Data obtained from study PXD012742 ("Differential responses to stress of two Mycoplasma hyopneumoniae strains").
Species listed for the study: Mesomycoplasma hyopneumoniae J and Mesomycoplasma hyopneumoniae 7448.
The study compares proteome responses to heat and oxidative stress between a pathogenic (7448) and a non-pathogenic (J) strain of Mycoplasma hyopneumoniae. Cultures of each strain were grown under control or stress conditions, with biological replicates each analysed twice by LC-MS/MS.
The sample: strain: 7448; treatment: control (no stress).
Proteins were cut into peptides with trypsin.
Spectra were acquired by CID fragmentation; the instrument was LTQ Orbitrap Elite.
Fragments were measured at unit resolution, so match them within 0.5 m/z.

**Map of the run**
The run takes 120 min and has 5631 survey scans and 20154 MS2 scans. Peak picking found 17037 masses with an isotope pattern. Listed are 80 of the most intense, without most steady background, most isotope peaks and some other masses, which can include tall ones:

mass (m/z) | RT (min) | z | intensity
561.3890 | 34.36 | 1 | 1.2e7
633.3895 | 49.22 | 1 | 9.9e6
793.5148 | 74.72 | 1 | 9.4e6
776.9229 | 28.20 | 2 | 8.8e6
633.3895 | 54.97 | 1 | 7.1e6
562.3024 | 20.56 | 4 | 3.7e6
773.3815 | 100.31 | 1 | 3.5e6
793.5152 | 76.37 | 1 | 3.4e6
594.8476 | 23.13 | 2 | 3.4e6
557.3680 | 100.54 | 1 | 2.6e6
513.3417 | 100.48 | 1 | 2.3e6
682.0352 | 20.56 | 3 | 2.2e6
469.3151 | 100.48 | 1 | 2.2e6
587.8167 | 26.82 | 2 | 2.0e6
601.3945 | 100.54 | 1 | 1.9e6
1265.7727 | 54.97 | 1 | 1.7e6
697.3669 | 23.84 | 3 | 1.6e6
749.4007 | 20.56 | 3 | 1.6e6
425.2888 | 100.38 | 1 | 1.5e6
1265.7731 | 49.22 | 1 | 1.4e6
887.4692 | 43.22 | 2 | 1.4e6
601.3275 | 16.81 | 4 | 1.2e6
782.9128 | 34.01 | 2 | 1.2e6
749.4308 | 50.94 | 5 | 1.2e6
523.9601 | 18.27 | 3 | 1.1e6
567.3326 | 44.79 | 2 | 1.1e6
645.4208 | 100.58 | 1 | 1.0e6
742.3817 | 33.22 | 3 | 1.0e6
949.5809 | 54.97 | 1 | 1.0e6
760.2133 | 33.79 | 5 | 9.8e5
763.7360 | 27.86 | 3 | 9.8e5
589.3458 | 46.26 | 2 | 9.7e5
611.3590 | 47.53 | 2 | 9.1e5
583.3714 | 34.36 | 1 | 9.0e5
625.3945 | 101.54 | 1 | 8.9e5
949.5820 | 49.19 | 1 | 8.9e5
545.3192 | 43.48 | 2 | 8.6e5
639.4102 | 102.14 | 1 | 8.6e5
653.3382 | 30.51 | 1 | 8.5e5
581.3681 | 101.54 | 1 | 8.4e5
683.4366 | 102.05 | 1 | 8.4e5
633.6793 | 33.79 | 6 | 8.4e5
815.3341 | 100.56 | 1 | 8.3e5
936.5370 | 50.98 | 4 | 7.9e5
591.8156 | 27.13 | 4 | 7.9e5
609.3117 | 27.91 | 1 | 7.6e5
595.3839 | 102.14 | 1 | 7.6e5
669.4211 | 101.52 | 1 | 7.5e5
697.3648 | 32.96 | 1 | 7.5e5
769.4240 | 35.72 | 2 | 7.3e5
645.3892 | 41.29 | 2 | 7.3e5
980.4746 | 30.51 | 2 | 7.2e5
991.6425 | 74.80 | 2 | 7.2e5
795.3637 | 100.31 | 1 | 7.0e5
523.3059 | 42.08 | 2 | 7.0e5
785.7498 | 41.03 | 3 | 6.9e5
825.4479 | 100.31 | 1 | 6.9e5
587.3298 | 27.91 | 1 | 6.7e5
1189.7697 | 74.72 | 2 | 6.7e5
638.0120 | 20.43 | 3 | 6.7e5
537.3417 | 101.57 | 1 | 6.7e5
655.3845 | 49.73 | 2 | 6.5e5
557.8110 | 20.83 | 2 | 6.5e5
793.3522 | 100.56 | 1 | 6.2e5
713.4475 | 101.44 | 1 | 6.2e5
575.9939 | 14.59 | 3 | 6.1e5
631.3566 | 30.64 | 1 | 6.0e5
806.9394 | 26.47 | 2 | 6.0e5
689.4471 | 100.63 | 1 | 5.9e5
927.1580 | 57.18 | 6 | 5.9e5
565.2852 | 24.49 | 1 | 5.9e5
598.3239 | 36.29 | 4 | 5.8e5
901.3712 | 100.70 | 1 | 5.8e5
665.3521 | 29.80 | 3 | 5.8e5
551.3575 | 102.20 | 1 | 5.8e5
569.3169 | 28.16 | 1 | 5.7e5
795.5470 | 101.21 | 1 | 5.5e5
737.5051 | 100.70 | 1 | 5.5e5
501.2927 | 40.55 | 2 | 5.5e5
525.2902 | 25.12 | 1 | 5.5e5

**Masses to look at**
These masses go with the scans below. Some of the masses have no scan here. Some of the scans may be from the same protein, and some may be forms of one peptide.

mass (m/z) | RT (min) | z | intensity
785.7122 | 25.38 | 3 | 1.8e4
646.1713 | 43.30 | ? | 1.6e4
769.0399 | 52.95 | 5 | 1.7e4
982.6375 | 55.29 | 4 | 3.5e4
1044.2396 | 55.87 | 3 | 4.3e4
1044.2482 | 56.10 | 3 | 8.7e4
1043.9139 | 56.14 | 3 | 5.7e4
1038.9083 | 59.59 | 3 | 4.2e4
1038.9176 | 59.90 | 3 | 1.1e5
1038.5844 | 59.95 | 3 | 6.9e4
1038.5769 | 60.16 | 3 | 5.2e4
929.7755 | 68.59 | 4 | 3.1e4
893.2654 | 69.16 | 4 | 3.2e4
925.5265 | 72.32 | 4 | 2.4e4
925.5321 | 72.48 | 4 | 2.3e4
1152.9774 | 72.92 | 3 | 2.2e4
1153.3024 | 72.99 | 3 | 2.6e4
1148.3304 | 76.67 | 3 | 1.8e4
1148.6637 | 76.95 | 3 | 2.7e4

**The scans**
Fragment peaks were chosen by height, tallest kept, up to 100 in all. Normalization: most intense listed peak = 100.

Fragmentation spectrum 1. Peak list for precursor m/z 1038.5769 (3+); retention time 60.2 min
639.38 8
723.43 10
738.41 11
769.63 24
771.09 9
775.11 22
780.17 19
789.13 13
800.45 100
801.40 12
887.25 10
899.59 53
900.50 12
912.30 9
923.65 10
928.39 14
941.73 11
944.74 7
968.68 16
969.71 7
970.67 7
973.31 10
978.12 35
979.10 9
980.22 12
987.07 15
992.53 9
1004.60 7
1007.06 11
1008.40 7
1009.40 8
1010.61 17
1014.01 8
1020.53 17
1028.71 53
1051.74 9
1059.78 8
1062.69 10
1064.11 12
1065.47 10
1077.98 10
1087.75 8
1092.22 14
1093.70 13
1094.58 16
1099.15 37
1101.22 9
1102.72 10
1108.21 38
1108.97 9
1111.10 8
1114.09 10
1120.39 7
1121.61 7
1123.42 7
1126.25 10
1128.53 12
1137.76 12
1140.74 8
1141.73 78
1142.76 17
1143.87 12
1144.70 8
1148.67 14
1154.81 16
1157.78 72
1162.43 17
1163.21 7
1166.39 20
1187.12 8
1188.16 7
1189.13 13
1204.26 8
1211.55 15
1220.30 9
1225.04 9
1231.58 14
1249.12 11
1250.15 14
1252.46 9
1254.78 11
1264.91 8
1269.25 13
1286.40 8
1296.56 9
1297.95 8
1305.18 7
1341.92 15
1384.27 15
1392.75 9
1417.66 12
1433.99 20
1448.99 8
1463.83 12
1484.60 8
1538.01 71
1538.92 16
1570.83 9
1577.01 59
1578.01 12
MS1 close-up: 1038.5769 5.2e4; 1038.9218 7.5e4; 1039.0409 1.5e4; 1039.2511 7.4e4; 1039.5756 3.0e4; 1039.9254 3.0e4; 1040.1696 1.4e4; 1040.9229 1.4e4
Peak identities:
800.45	y7
899.59	y8
1028.71	y9
1141.73	y10
1254.78	y11
1341.92	y12
1538.01	y14
769.63	y14++
1093.70	b10
1392.75	b13
1463.83	b14
1577.01	b15
789.13	b15++
887.25	b17++
987.07	b19++
1108.21	b21++
1157.78	b22++
1384.27	b26++
1433.99	b27++
1010.61	y9-H2O
780.17	b15-H2O++
978.12	b19-H2O++
1099.15	b21-H2O++
801.40	y7 isotope
900.50	y8 isotope
1142.76	y10 isotope
1538.92	y14 isotope
1578.01	b15 isotope
Top hit: KVGMSQLFTTEGIAIPVSIIEVPENIVTK (99%)

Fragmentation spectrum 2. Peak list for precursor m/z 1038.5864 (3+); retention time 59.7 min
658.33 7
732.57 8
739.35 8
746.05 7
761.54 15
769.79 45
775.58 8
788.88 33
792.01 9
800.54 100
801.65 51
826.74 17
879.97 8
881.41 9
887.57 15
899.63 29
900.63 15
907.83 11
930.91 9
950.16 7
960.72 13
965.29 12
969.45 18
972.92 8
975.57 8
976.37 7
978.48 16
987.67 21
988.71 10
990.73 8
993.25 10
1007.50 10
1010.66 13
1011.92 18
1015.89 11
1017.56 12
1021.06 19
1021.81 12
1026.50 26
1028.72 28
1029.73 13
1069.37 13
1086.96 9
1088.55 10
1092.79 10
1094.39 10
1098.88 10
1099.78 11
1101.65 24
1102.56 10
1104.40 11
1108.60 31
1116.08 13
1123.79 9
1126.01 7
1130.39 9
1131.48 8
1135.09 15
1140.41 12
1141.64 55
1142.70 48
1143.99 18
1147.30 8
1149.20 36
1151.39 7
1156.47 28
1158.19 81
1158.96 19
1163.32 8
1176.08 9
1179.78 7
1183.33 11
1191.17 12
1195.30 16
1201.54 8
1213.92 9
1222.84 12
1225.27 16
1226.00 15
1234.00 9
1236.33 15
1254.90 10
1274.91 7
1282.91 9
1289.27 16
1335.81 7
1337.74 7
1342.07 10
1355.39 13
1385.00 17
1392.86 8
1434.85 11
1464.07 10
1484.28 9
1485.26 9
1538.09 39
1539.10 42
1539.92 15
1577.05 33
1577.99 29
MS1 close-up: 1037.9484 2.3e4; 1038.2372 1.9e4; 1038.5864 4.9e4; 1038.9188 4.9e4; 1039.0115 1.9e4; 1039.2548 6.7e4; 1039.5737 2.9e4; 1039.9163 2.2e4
Same precursor as scan 1 and at about the same time. The peaks in common include that scan's y7, y8, y9, y10, y11, y12, y14 and y14++.
Peak identities:
800.54	y7
899.63	y8
1028.72	y9
1141.64	y10
1254.90	y11
1342.07	y12
1538.09	y14
769.79	y14++
1222.84	b11
1392.86	b13
732.57	b14++
1577.05	b15
788.88	b15++
930.91	b18++
1108.60	b21++
1123.79	y10-H2O
975.57	b9-NH3
801.65	y7 isotope
900.63	y8 isotope
1029.73	y9 isotope
1142.70	y10 isotope
1539.10	y14 isotope
1577.99	b15 isotope
Top hit: KVGMSQLFTTEGIAIPVSIIEVPENIVTK (90%)

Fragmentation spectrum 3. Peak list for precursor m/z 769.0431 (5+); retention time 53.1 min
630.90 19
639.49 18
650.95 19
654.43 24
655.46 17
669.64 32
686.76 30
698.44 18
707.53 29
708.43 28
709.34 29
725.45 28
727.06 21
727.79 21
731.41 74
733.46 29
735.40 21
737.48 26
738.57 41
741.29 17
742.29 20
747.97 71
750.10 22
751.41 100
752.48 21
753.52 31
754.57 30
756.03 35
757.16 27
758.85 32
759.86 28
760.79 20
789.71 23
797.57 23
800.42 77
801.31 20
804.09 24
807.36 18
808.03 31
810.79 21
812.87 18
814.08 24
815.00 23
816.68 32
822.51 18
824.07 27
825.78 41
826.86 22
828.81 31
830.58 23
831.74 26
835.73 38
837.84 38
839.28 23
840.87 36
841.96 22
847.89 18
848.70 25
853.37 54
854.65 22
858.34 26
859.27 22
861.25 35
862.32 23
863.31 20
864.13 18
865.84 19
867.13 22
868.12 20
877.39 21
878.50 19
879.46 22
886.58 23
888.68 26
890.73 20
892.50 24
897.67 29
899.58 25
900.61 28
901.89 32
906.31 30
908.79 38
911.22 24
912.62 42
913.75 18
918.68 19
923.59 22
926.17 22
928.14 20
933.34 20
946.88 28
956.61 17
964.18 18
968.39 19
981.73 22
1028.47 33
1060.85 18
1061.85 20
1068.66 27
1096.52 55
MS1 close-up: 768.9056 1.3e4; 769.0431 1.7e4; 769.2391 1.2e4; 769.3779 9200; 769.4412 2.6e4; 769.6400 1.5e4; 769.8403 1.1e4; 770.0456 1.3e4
Peak identities:
800.42	y7
899.58	y8
1028.47	y9
1061.85	y20++
1096.52	b21++
801.31	y7 isotope
Top hit: MKGILGKKVGMSQLFTTEGIAIPVSIIEVPENIVTK (30%)

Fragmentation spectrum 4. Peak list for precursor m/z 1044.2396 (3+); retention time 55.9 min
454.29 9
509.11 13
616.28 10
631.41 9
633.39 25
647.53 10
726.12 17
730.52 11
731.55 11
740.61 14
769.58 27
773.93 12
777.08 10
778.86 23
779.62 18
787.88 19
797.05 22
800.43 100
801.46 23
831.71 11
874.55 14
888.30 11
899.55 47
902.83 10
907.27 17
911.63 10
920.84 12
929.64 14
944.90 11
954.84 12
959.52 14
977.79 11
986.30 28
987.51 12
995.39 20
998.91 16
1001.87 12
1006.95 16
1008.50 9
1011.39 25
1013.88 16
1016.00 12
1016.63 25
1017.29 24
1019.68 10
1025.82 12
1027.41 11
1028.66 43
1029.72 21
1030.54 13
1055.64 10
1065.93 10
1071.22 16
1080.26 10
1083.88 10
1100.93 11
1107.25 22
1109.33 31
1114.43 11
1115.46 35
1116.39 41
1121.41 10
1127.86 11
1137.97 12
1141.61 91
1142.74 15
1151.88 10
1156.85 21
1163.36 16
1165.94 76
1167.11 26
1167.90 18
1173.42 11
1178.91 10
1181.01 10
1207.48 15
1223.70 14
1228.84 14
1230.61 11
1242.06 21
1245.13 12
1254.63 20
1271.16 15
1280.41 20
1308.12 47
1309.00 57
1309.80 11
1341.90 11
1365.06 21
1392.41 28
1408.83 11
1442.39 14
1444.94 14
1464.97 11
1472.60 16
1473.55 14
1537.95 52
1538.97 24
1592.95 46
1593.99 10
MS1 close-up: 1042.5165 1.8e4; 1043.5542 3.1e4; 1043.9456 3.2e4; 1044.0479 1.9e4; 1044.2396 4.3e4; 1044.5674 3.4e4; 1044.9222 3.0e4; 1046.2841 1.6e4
Peak identities:
800.43	y7
899.55	y8
1028.66	y9
1141.61	y10
1254.63	y11
1341.90	y12
1537.95	y14
769.58	y14++
1011.39	y19++
454.29	b8++
1008.50	b9
1408.83	b13
740.61	b14++
1592.95	b15
797.05	b15++
995.39	b19++
1116.39	b21++
1165.94	b22++
1392.41	b26++
801.46	y7 isotope
1029.72	y9 isotope
1142.74	y10 isotope
1538.97	y14 isotope
1593.99	b15 isotope
Top hit: KVGM(ox)SQLFTTEGIAIPVSIIEVPENIVTK picked at isotope +1 (98%)

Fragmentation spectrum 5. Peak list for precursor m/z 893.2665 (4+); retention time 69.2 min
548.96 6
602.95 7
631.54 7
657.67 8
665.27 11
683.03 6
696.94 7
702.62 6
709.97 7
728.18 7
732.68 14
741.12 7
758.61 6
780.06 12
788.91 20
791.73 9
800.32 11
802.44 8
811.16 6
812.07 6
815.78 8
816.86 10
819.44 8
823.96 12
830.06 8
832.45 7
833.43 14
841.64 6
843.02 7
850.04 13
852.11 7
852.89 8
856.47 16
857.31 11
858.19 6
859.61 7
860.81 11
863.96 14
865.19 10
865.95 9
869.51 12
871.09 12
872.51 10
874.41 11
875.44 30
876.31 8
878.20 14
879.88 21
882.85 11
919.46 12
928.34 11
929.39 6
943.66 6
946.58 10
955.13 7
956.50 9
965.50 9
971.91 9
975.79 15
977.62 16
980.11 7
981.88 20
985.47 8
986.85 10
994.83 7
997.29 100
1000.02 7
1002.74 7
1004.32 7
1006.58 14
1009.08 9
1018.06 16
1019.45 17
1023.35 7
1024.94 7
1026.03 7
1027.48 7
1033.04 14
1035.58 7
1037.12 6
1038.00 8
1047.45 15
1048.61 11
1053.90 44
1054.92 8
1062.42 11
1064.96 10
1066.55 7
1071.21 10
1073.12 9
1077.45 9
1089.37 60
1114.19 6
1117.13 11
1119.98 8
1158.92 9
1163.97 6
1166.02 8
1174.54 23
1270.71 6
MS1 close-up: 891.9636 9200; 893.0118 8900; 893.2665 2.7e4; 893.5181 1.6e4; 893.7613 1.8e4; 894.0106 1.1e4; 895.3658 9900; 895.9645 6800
Peak identities:
802.44	y7
997.29	y18++
1053.90	y19++
1089.37	y20++
1174.54	y22++
732.68	b14++
788.91	b15++
1270.71	b24++
874.41	b8-NH3
Top hit: KVGMSQLFTTEGIAIPVSIIEVPENIVTKIITK picked at isotope +1 (40%) or KVGMSQLFTTEGIAIPVSIIEVPEN(deam)IVTKIITK (10%)

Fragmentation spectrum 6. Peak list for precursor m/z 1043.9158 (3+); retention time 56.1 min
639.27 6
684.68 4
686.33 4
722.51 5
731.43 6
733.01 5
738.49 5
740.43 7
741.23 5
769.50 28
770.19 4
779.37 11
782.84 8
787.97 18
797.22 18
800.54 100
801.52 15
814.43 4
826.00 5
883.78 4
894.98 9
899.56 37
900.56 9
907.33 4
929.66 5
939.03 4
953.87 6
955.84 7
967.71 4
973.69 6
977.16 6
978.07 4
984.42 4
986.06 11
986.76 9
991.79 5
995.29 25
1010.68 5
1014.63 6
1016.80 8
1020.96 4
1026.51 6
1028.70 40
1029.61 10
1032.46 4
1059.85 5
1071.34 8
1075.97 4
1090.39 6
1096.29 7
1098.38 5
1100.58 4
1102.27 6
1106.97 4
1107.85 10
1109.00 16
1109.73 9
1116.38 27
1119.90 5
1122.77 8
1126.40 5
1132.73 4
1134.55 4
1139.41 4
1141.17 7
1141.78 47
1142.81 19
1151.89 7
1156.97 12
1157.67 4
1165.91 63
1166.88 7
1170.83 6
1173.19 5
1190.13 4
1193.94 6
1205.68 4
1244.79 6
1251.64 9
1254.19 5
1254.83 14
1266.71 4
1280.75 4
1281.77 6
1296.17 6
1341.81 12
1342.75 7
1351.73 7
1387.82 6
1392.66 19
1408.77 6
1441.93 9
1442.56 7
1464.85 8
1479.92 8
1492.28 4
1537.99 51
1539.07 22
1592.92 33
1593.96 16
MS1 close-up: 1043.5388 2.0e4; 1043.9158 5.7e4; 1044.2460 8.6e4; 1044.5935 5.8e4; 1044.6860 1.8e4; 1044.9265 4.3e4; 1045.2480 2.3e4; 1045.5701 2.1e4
Against scan 2, this peptide measures about 15.99 Da heavier. The peaks in common include scan 2's y7, y8, y9, y10, y11, y12, y14 and y14++. Moved by the same mass, divided by the ion's charge: scan 2's b13 to 1408.77, b14++ to 740.43, b15 to 1592.92, b15++ to 797.22, b21++ to 1116.38.
Peak identities:
800.54	y7
899.56	y8
1028.70	y9
1141.78	y10
1254.83	y11
1341.81	y12
1537.99	y14
769.50	y14++
1109.73	b10
1408.77	b13
1479.92	b14
740.43	b14++
1592.92	b15
797.22	b15++
894.98	b17++
995.29	b19++
1116.38	b21++
1165.91	b22++
1392.66	b26++
1441.93	b27++
1010.68	y9-H2O
787.97	b15-H2O++
986.06	b19-H2O++
1156.97	b22-H2O++
801.52	y7 isotope
900.56	y8 isotope
1029.61	y9 isotope
1142.81	y10 isotope
1342.75	y12 isotope
1539.07	y14 isotope
1593.96	b15 isotope
Top hit: KVGM(ox)SQLFTTEGIAIPVSIIEVPENIVTK (99%)

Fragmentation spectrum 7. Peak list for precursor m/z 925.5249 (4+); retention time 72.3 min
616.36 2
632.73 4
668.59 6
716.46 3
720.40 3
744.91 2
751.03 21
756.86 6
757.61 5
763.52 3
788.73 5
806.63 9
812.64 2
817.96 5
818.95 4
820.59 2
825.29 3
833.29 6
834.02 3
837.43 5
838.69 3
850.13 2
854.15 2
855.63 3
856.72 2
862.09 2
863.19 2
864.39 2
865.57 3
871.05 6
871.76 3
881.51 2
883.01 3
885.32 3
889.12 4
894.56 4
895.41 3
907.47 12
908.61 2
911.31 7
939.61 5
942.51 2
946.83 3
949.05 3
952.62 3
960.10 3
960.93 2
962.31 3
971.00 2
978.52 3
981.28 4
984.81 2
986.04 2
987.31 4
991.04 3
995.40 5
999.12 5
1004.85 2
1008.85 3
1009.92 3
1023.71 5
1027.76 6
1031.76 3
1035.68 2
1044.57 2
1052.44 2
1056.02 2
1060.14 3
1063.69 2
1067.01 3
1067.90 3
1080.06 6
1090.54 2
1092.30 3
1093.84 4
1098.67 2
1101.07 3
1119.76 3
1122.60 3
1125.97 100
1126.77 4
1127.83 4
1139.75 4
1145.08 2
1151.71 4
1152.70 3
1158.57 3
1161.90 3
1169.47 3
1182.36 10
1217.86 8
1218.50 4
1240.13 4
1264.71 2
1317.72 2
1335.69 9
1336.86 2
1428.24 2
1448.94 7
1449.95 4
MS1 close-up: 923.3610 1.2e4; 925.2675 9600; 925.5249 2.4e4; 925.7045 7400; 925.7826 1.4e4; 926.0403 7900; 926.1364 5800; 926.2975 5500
Peak identities:
1125.97	y20++
751.03	y20+++
1182.36	y21++
1217.86	y22++
616.36	b6
864.39	b8
1264.71	b12
1335.69	b13
1336.86	b13 isotope
Top hit: VGMSQLFTTEGIAIPVSIIEVPENIVTKIITKEK picked at isotope +1 (85%)

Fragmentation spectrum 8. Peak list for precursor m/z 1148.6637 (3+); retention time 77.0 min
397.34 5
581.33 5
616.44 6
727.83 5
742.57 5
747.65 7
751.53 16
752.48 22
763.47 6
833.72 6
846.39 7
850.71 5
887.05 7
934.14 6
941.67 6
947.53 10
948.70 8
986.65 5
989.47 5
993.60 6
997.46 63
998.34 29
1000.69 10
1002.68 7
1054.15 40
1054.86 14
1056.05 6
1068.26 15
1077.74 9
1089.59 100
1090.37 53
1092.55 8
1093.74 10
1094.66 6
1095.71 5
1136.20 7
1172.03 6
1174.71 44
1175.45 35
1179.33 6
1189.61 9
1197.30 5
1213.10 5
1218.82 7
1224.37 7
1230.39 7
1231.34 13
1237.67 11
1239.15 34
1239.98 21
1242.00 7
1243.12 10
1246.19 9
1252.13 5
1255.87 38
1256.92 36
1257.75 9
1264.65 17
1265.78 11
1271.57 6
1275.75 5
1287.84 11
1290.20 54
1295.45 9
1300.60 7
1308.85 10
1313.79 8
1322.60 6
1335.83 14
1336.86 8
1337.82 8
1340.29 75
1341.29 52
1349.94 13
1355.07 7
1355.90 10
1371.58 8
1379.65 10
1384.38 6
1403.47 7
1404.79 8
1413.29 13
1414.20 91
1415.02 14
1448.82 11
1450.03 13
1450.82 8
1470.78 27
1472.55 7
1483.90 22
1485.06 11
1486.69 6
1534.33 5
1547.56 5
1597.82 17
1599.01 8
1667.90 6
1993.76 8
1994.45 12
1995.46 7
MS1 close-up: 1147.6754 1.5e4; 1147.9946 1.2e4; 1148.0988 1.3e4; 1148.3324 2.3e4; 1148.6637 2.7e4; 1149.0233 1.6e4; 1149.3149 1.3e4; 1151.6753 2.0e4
Peak identities:
1355.90	y12
1994.45	y18
997.46	y18++
1054.15	y19++
1089.59	y20++
1174.71	y22++
1239.15	y23++
1290.20	y24++
1340.29	y25++
1414.20	y26++
1470.78	y27++
1534.33	y28++
616.44	b6
763.47	b7
1264.65	b12
1335.83	b13
1448.82	b14
1093.74	b21++
1230.39	y23-H2O++
947.53	b9-H2O
1597.82	b30++ or y14
1265.78	b12 isotope
1336.86	b13 isotope
1995.46	y18 isotope
Top hit: VGMSQLFTTEGIAIPVSIIEVPEN(deam)IVTKIITK picked at isotope +2 (90%)

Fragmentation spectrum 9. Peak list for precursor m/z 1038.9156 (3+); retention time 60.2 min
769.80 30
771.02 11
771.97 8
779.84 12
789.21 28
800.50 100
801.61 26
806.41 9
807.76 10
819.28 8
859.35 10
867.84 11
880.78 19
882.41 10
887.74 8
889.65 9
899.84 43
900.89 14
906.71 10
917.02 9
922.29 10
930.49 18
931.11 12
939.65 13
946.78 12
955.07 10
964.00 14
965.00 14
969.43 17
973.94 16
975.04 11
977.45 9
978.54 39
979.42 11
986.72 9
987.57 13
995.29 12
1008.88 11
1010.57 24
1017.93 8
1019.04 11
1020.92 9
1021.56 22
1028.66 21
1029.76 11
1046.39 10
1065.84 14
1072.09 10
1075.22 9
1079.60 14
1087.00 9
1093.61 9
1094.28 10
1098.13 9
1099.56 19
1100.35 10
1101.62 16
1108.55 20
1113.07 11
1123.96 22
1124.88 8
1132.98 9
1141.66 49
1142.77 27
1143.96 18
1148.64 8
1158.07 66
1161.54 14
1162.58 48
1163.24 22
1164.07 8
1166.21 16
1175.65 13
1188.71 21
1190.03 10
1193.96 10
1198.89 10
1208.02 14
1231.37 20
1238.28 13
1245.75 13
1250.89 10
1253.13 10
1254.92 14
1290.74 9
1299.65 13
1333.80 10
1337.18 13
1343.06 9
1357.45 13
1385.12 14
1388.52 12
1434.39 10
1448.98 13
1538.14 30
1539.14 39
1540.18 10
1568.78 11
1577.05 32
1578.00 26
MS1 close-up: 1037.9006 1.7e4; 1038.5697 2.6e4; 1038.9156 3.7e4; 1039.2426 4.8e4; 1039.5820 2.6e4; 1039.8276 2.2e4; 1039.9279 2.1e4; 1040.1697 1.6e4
Peak identities:
800.50	y7
899.84	y8
1028.66	y9
1141.66	y10
1254.92	y11
1538.14	y14
769.80	y14++
946.78	y18++
887.74	b17++
931.11	b18++
1158.07	b22++
1385.12	b26++
1434.39	b27++
801.61	y7 isotope
900.89	y8 isotope
1029.76	y9 isotope
1142.77	y10 isotope
Top hit: KVGMSQ(deam)LFTTEGIAIPVSIIEVPENIVTK (40%) or KVGMSQLFTTEGIAIPVSIIEVPENIVTK picked at isotope +1 (5%)

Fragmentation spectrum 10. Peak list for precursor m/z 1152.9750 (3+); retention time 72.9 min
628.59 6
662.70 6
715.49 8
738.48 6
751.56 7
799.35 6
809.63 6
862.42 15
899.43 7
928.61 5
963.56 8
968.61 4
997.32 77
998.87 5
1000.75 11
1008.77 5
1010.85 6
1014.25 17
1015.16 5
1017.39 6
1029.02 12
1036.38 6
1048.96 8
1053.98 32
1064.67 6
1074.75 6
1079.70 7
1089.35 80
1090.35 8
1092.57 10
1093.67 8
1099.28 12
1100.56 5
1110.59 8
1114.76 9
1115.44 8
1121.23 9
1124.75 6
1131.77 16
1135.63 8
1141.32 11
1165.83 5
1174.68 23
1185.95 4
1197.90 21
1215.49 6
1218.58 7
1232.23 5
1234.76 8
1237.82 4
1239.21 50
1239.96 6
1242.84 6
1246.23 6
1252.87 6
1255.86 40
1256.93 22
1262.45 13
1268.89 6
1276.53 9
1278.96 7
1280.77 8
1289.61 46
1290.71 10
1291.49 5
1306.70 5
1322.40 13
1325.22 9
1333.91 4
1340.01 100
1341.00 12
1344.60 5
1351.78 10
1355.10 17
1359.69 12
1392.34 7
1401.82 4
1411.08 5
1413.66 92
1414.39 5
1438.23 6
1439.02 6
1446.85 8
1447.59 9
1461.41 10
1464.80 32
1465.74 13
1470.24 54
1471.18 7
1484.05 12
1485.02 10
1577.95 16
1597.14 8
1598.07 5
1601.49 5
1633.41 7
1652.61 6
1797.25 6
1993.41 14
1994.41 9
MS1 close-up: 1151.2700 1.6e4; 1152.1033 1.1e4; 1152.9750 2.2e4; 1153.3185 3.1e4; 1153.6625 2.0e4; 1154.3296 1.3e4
Peak identities:
1255.86	y11
628.59	y11++
1355.10	y12
1484.05	y13
1597.14	y14
1797.25	y16
899.43	y16++
1993.41	y18
997.32	y18++
1053.98	y19++
1089.35	y20++
1174.68	y22++
1239.21	y23++
1289.61	y24++
1340.01	y25++
1413.66	y26++
1470.24	y27++
1110.59	b10
1280.77	b12
1351.78	b13
1464.80	b14
1237.82	y11-H2O
862.42	b8-H2O
963.56	b9-H2O
1446.85	b14-H2O
1141.32	b22-H2O++
1256.93	y11 isotope
1465.74	b14 isotope
1485.02	y13 isotope
1598.07	y14 isotope
1994.41	y18 isotope
Top hit: VGM(ox)SQLFTTEGIAIPVSIIEVPENIVTKIITK (90%)

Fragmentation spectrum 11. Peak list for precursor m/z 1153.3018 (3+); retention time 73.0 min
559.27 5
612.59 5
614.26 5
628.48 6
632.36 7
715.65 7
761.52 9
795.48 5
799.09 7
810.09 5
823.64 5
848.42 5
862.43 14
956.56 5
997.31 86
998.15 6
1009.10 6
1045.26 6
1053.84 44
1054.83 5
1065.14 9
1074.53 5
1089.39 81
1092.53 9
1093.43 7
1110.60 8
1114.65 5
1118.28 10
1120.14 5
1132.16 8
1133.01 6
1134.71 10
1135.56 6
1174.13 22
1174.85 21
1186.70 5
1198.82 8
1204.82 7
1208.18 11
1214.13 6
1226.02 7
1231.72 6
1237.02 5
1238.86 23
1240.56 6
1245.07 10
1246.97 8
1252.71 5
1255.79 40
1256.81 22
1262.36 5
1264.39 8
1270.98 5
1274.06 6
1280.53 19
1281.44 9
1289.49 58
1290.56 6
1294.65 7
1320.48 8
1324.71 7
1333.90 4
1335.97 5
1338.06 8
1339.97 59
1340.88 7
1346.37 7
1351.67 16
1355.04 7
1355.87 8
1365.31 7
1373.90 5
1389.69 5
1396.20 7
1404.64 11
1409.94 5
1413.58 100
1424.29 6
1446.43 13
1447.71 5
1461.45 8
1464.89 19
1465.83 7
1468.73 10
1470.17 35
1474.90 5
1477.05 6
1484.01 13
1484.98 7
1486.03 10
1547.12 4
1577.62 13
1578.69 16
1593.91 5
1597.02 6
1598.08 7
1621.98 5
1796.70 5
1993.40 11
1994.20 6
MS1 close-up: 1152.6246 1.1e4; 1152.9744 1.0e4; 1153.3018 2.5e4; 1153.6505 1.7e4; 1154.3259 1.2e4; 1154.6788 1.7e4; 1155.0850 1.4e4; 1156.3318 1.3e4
Peak identities:
1255.79	y11
1355.04	y12
1484.01	y13
1597.02	y14
1993.40	y18
997.31	y18++
1053.84	y19++
1089.39	y20++
1174.13	y22++
1289.49	y24++
1339.97	y25++
1413.58	y26++
1470.17	y27++
1577.62	y29++
632.36	b6
1110.60	b10
1351.67	b13
1464.89	b14
1404.64	y26-H2O++
761.52	b7-H2O
862.43	b8-H2O
1092.53	b10-H2O or b21-H2O++
1238.86	y23++ or y11-NH3
1280.53	b12 or y24-H2O++
1256.81	y11 isotope
1484.98	y13 isotope
Top hit: VGM(ox)SQLFTTEGIAIPVSIIEVPENIVTKIITK picked at isotope +1 (90%)

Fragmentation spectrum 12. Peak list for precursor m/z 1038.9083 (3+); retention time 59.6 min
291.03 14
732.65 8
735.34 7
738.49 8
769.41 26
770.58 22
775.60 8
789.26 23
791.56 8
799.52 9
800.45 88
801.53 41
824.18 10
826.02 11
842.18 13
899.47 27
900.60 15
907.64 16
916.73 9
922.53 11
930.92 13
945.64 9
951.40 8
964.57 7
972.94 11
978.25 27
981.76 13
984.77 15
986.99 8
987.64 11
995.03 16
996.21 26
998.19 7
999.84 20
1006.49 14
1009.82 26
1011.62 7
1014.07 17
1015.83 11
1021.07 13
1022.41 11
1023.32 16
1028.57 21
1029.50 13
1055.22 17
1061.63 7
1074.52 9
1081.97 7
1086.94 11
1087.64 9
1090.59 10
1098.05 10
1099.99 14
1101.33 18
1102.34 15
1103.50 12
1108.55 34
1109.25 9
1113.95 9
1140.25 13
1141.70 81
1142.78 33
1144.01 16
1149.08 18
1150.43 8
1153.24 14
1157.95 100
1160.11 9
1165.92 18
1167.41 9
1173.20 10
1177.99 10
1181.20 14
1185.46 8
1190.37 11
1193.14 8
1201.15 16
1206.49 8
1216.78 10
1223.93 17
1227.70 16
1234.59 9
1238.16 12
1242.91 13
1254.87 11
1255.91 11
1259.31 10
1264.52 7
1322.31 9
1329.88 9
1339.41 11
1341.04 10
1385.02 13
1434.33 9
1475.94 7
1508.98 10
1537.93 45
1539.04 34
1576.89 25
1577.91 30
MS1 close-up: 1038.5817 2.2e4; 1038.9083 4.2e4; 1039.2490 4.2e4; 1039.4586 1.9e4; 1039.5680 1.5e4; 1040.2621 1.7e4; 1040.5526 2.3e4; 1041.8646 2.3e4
Against scan 2, this peptide measures about 0.97 Da heavier. The peaks in common include that scan's b21++, y7, y8, y9, y10, y11, y14 and y14++.
Peak identities:
800.45	y7
899.47	y8
1028.57	y9
1141.70	y10
1254.87	y11
1537.93	y14
769.41	y14++
826.02	y15++
1061.63	y20++
1577.91	b15
987.64	b19++
1108.55	b21++
1157.95	b22++
1385.02	b26++
1434.33	b27++
1475.94	b28-H2O++
801.53	y7 isotope
900.60	y8 isotope
1029.50	y9 isotope
1142.78	y10 isotope
1255.91	y11 isotope
1539.04	y14 isotope
Top hit: KVGMSQ(deam)LFTTEGIAIPVSIIEVPENIVTK (75%)

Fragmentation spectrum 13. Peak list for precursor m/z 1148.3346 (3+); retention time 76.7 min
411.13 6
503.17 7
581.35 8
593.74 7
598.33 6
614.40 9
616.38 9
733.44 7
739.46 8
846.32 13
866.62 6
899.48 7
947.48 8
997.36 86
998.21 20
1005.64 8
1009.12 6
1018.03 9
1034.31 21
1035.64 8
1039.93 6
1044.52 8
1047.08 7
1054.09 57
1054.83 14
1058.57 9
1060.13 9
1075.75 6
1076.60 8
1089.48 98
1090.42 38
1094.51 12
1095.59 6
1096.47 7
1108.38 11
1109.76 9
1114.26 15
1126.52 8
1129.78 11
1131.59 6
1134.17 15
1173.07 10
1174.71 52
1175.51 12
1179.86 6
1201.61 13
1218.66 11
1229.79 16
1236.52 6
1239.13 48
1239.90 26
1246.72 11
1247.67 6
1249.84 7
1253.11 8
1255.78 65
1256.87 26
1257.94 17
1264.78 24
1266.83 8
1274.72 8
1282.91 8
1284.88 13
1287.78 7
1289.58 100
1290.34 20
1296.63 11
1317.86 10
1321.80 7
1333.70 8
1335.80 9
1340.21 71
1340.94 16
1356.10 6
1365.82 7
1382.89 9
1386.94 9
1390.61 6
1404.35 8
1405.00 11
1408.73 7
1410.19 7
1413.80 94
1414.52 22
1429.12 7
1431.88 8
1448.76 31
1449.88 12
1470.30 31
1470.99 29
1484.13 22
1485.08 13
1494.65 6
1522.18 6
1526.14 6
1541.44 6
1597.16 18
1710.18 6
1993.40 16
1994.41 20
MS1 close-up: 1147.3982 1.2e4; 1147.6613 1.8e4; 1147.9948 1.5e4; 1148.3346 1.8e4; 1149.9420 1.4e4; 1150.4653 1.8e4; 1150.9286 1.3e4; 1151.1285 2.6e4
Peak identities:
1356.10	y12
997.36	y18++
1054.09	y19++
1089.48	y20++
1174.71	y22++
1239.13	y23++
1289.58	y24++
1340.21	y25++
1413.80	y26++
1470.30	y27++
503.17	b5
616.38	b6
1094.51	b10
1264.78	b12
1335.80	b13
1448.76	b14
866.62	b17++
1044.52	b20++
1541.44	b29++
1405.00	y26-H2O++
598.33	b6-H2O
947.48	b9-H2O
1076.60	b10-H2O
1246.72	b12-H2O
1317.86	b13-H2O
1431.88	b14-NH3
1095.59	b10 isotope
1449.88	b14 isotope
Top hit: VGMSQLFTTEGIAIPVSIIEVPEN(deam)IVTKIITK picked at isotope +1 (90%)

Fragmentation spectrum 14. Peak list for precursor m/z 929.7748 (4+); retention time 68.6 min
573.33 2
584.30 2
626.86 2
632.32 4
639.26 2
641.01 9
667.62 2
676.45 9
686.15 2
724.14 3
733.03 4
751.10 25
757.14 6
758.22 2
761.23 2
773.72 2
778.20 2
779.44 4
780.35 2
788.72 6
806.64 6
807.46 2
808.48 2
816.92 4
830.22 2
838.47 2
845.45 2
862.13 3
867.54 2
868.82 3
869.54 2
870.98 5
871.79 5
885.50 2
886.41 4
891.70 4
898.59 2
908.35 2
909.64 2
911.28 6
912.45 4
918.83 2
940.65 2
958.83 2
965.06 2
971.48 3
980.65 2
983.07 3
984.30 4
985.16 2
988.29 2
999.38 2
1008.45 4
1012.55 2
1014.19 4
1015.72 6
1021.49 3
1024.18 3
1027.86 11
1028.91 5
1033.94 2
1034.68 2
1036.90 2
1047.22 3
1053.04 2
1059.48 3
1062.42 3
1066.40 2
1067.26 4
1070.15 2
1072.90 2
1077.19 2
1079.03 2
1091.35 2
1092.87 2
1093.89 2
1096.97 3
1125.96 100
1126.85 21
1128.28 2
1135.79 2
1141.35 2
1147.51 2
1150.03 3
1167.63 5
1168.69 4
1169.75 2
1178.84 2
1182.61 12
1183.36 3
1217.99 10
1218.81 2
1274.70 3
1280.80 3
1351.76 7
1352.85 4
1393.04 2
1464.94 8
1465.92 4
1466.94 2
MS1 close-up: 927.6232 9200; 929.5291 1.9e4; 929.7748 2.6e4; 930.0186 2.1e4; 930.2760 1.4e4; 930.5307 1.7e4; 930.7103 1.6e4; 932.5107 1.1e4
Peak identities:
984.30	y17++
1027.86	y18++
1077.19	y19++
1125.96	y20++
751.10	y20+++
1182.61	y21++
1217.99	y22++
632.32	b6
779.44	b7
1167.63	b11
1280.80	b12
641.01	b12++
1351.76	b13
676.45	b13++
1464.94	b14
780.35	b7 isotope
1168.69	b11 isotope
1352.85	b13 isotope
1465.92	b14 isotope
Top hit: VGM(ox)SQLFTTEGIAIPVSIIEVPENIVTKIITKEK picked at isotope +2 (75%) or VGM(ox)SQLFTTEGIAIPVSIIEVPEN(deam)IVTKIITKEK picked at isotope +1 (15%)

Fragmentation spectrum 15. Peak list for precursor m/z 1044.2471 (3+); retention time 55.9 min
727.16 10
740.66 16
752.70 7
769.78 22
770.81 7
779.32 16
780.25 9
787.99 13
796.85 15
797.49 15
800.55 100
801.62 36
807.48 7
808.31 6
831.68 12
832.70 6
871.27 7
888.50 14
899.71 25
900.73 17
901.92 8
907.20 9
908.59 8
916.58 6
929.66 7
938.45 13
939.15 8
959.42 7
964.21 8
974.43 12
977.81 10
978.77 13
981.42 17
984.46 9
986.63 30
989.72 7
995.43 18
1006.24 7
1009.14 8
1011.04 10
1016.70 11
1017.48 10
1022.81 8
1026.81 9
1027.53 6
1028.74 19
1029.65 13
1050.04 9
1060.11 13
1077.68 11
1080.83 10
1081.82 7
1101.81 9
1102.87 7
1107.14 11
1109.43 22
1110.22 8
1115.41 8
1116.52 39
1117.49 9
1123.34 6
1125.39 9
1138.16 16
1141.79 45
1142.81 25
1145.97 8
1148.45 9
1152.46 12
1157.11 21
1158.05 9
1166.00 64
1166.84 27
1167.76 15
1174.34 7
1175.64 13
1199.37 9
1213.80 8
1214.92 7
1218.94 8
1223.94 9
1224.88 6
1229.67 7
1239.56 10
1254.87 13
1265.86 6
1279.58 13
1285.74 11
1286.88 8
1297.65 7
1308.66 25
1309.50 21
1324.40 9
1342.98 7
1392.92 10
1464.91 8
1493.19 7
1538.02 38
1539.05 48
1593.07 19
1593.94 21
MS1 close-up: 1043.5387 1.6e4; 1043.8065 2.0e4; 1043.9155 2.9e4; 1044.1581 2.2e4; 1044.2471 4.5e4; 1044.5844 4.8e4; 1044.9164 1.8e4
Against scan 6, this peptide measures about 0.99 Da heavier. The peaks in common include that scan's b26++, y7, y8, y9, y10, y11, y14 and y14++.
Peak identities:
800.55	y7
899.71	y8
1028.74	y9
1141.79	y10
1254.87	y11
1538.02	y14
769.78	y14++
908.59	b8
1593.94	b15
797.49	b15++
939.15	b18++
1116.52	b21++
1166.00	b22++
1392.92	b26++
986.63	b19-H2O++
801.62	y7 isotope
900.73	y8 isotope
1029.65	y9 isotope
1142.81	y10 isotope
Top hit: KVGM(ox)SQ(deam)LFTTEGIAIPVSIIEVPENIVTK (75%)

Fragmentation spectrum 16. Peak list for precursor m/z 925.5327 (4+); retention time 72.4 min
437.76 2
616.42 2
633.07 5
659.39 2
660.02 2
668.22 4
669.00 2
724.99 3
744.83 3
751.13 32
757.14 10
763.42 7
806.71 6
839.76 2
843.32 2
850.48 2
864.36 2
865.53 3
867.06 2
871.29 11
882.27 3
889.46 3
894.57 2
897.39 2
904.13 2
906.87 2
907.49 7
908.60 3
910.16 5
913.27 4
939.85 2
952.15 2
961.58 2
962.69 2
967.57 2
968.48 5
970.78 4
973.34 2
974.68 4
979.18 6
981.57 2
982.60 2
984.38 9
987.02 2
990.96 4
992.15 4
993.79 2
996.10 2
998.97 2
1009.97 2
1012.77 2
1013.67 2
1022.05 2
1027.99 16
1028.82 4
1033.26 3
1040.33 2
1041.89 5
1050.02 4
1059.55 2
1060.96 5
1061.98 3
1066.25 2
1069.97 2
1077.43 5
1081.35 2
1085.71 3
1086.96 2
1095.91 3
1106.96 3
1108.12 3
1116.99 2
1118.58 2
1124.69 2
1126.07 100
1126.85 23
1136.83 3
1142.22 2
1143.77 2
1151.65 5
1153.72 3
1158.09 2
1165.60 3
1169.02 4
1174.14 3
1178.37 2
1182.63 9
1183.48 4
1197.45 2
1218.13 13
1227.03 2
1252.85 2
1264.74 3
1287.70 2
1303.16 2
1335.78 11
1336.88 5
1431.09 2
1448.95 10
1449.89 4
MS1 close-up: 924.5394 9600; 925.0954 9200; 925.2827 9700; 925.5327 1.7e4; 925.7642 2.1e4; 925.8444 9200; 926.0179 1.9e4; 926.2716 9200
Peak identities:
984.38	y17++
1027.99	y18++
1126.07	y20++
751.13	y20+++
1182.63	y21++
1218.13	y22++
616.42	b6
763.42	b7
1151.65	b11
1264.74	b12
1335.78	b13
1448.95	b14
1336.88	b13 isotope
1449.89	b14 isotope
Top hit: VGMSQLFTTEGIAIPVSIIEVPEN(deam)IVTKIITKEK (85%)

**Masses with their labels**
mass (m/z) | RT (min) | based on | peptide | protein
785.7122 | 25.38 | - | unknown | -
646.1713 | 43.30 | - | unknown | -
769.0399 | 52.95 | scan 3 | MKGILGKKVGMSQLFTTEGIAIPVSIIEVPENIVTK (only a guess) | rplC, if the peptide is right
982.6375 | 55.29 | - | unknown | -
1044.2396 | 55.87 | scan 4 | KVGM(ox)SQLFTTEGIAIPVSIIEVPENIVTK picked at isotope +1 | rplC
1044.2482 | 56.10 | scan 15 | KVGM(ox)SQ(deam)LFTTEGIAIPVSIIEVPENIVTK (uncertain) | rplC, if the peptide is right
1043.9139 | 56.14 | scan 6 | KVGM(ox)SQLFTTEGIAIPVSIIEVPENIVTK | rplC
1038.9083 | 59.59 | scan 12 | KVGMSQ(deam)LFTTEGIAIPVSIIEVPENIVTK (uncertain) | rplC, if the peptide is right
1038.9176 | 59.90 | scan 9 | KVGMSQ(deam)LFTTEGIAIPVSIIEVPENIVTK (only a guess) | rplC, if the peptide is right
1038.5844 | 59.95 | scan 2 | KVGMSQLFTTEGIAIPVSIIEVPENIVTK | rplC
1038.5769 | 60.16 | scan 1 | KVGMSQLFTTEGIAIPVSIIEVPENIVTK | rplC
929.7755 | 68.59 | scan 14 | VGM(ox)SQLFTTEGIAIPVSIIEVPENIVTKIITKEK picked at isotope +2 (uncertain) | rplC
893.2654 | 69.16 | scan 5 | KVGMSQLFTTEGIAIPVSIIEVPENIVTKIITK picked at isotope +1 (only a guess) | rplC, if the peptide is right
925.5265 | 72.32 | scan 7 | VGMSQLFTTEGIAIPVSIIEVPENIVTKIITKEK picked at isotope +1 | rplC
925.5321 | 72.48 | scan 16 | VGMSQLFTTEGIAIPVSIIEVPEN(deam)IVTKIITKEK | rplC
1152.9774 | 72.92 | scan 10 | VGM(ox)SQLFTTEGIAIPVSIIEVPENIVTKIITK | rplC
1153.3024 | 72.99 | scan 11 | VGM(ox)SQLFTTEGIAIPVSIIEVPENIVTKIITK picked at isotope +1 | rplC
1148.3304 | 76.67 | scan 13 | VGMSQLFTTEGIAIPVSIIEVPEN(deam)IVTKIITK picked at isotope +1 | rplC
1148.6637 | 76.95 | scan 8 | VGMSQLFTTEGIAIPVSIIEVPEN(deam)IVTKIITK picked at isotope +2 | rplC

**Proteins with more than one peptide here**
- Scans 1, 2, 4, 6, 7, 8, 10, 11, 13, 14 and 16: 3 peptides of Large ribosomal subunit protein uL3 (rplC, Q4A8H1). These scans cover residues 8-42 of its 230 residues. Scans 3, 5, 9, 12 and 15 may belong here too.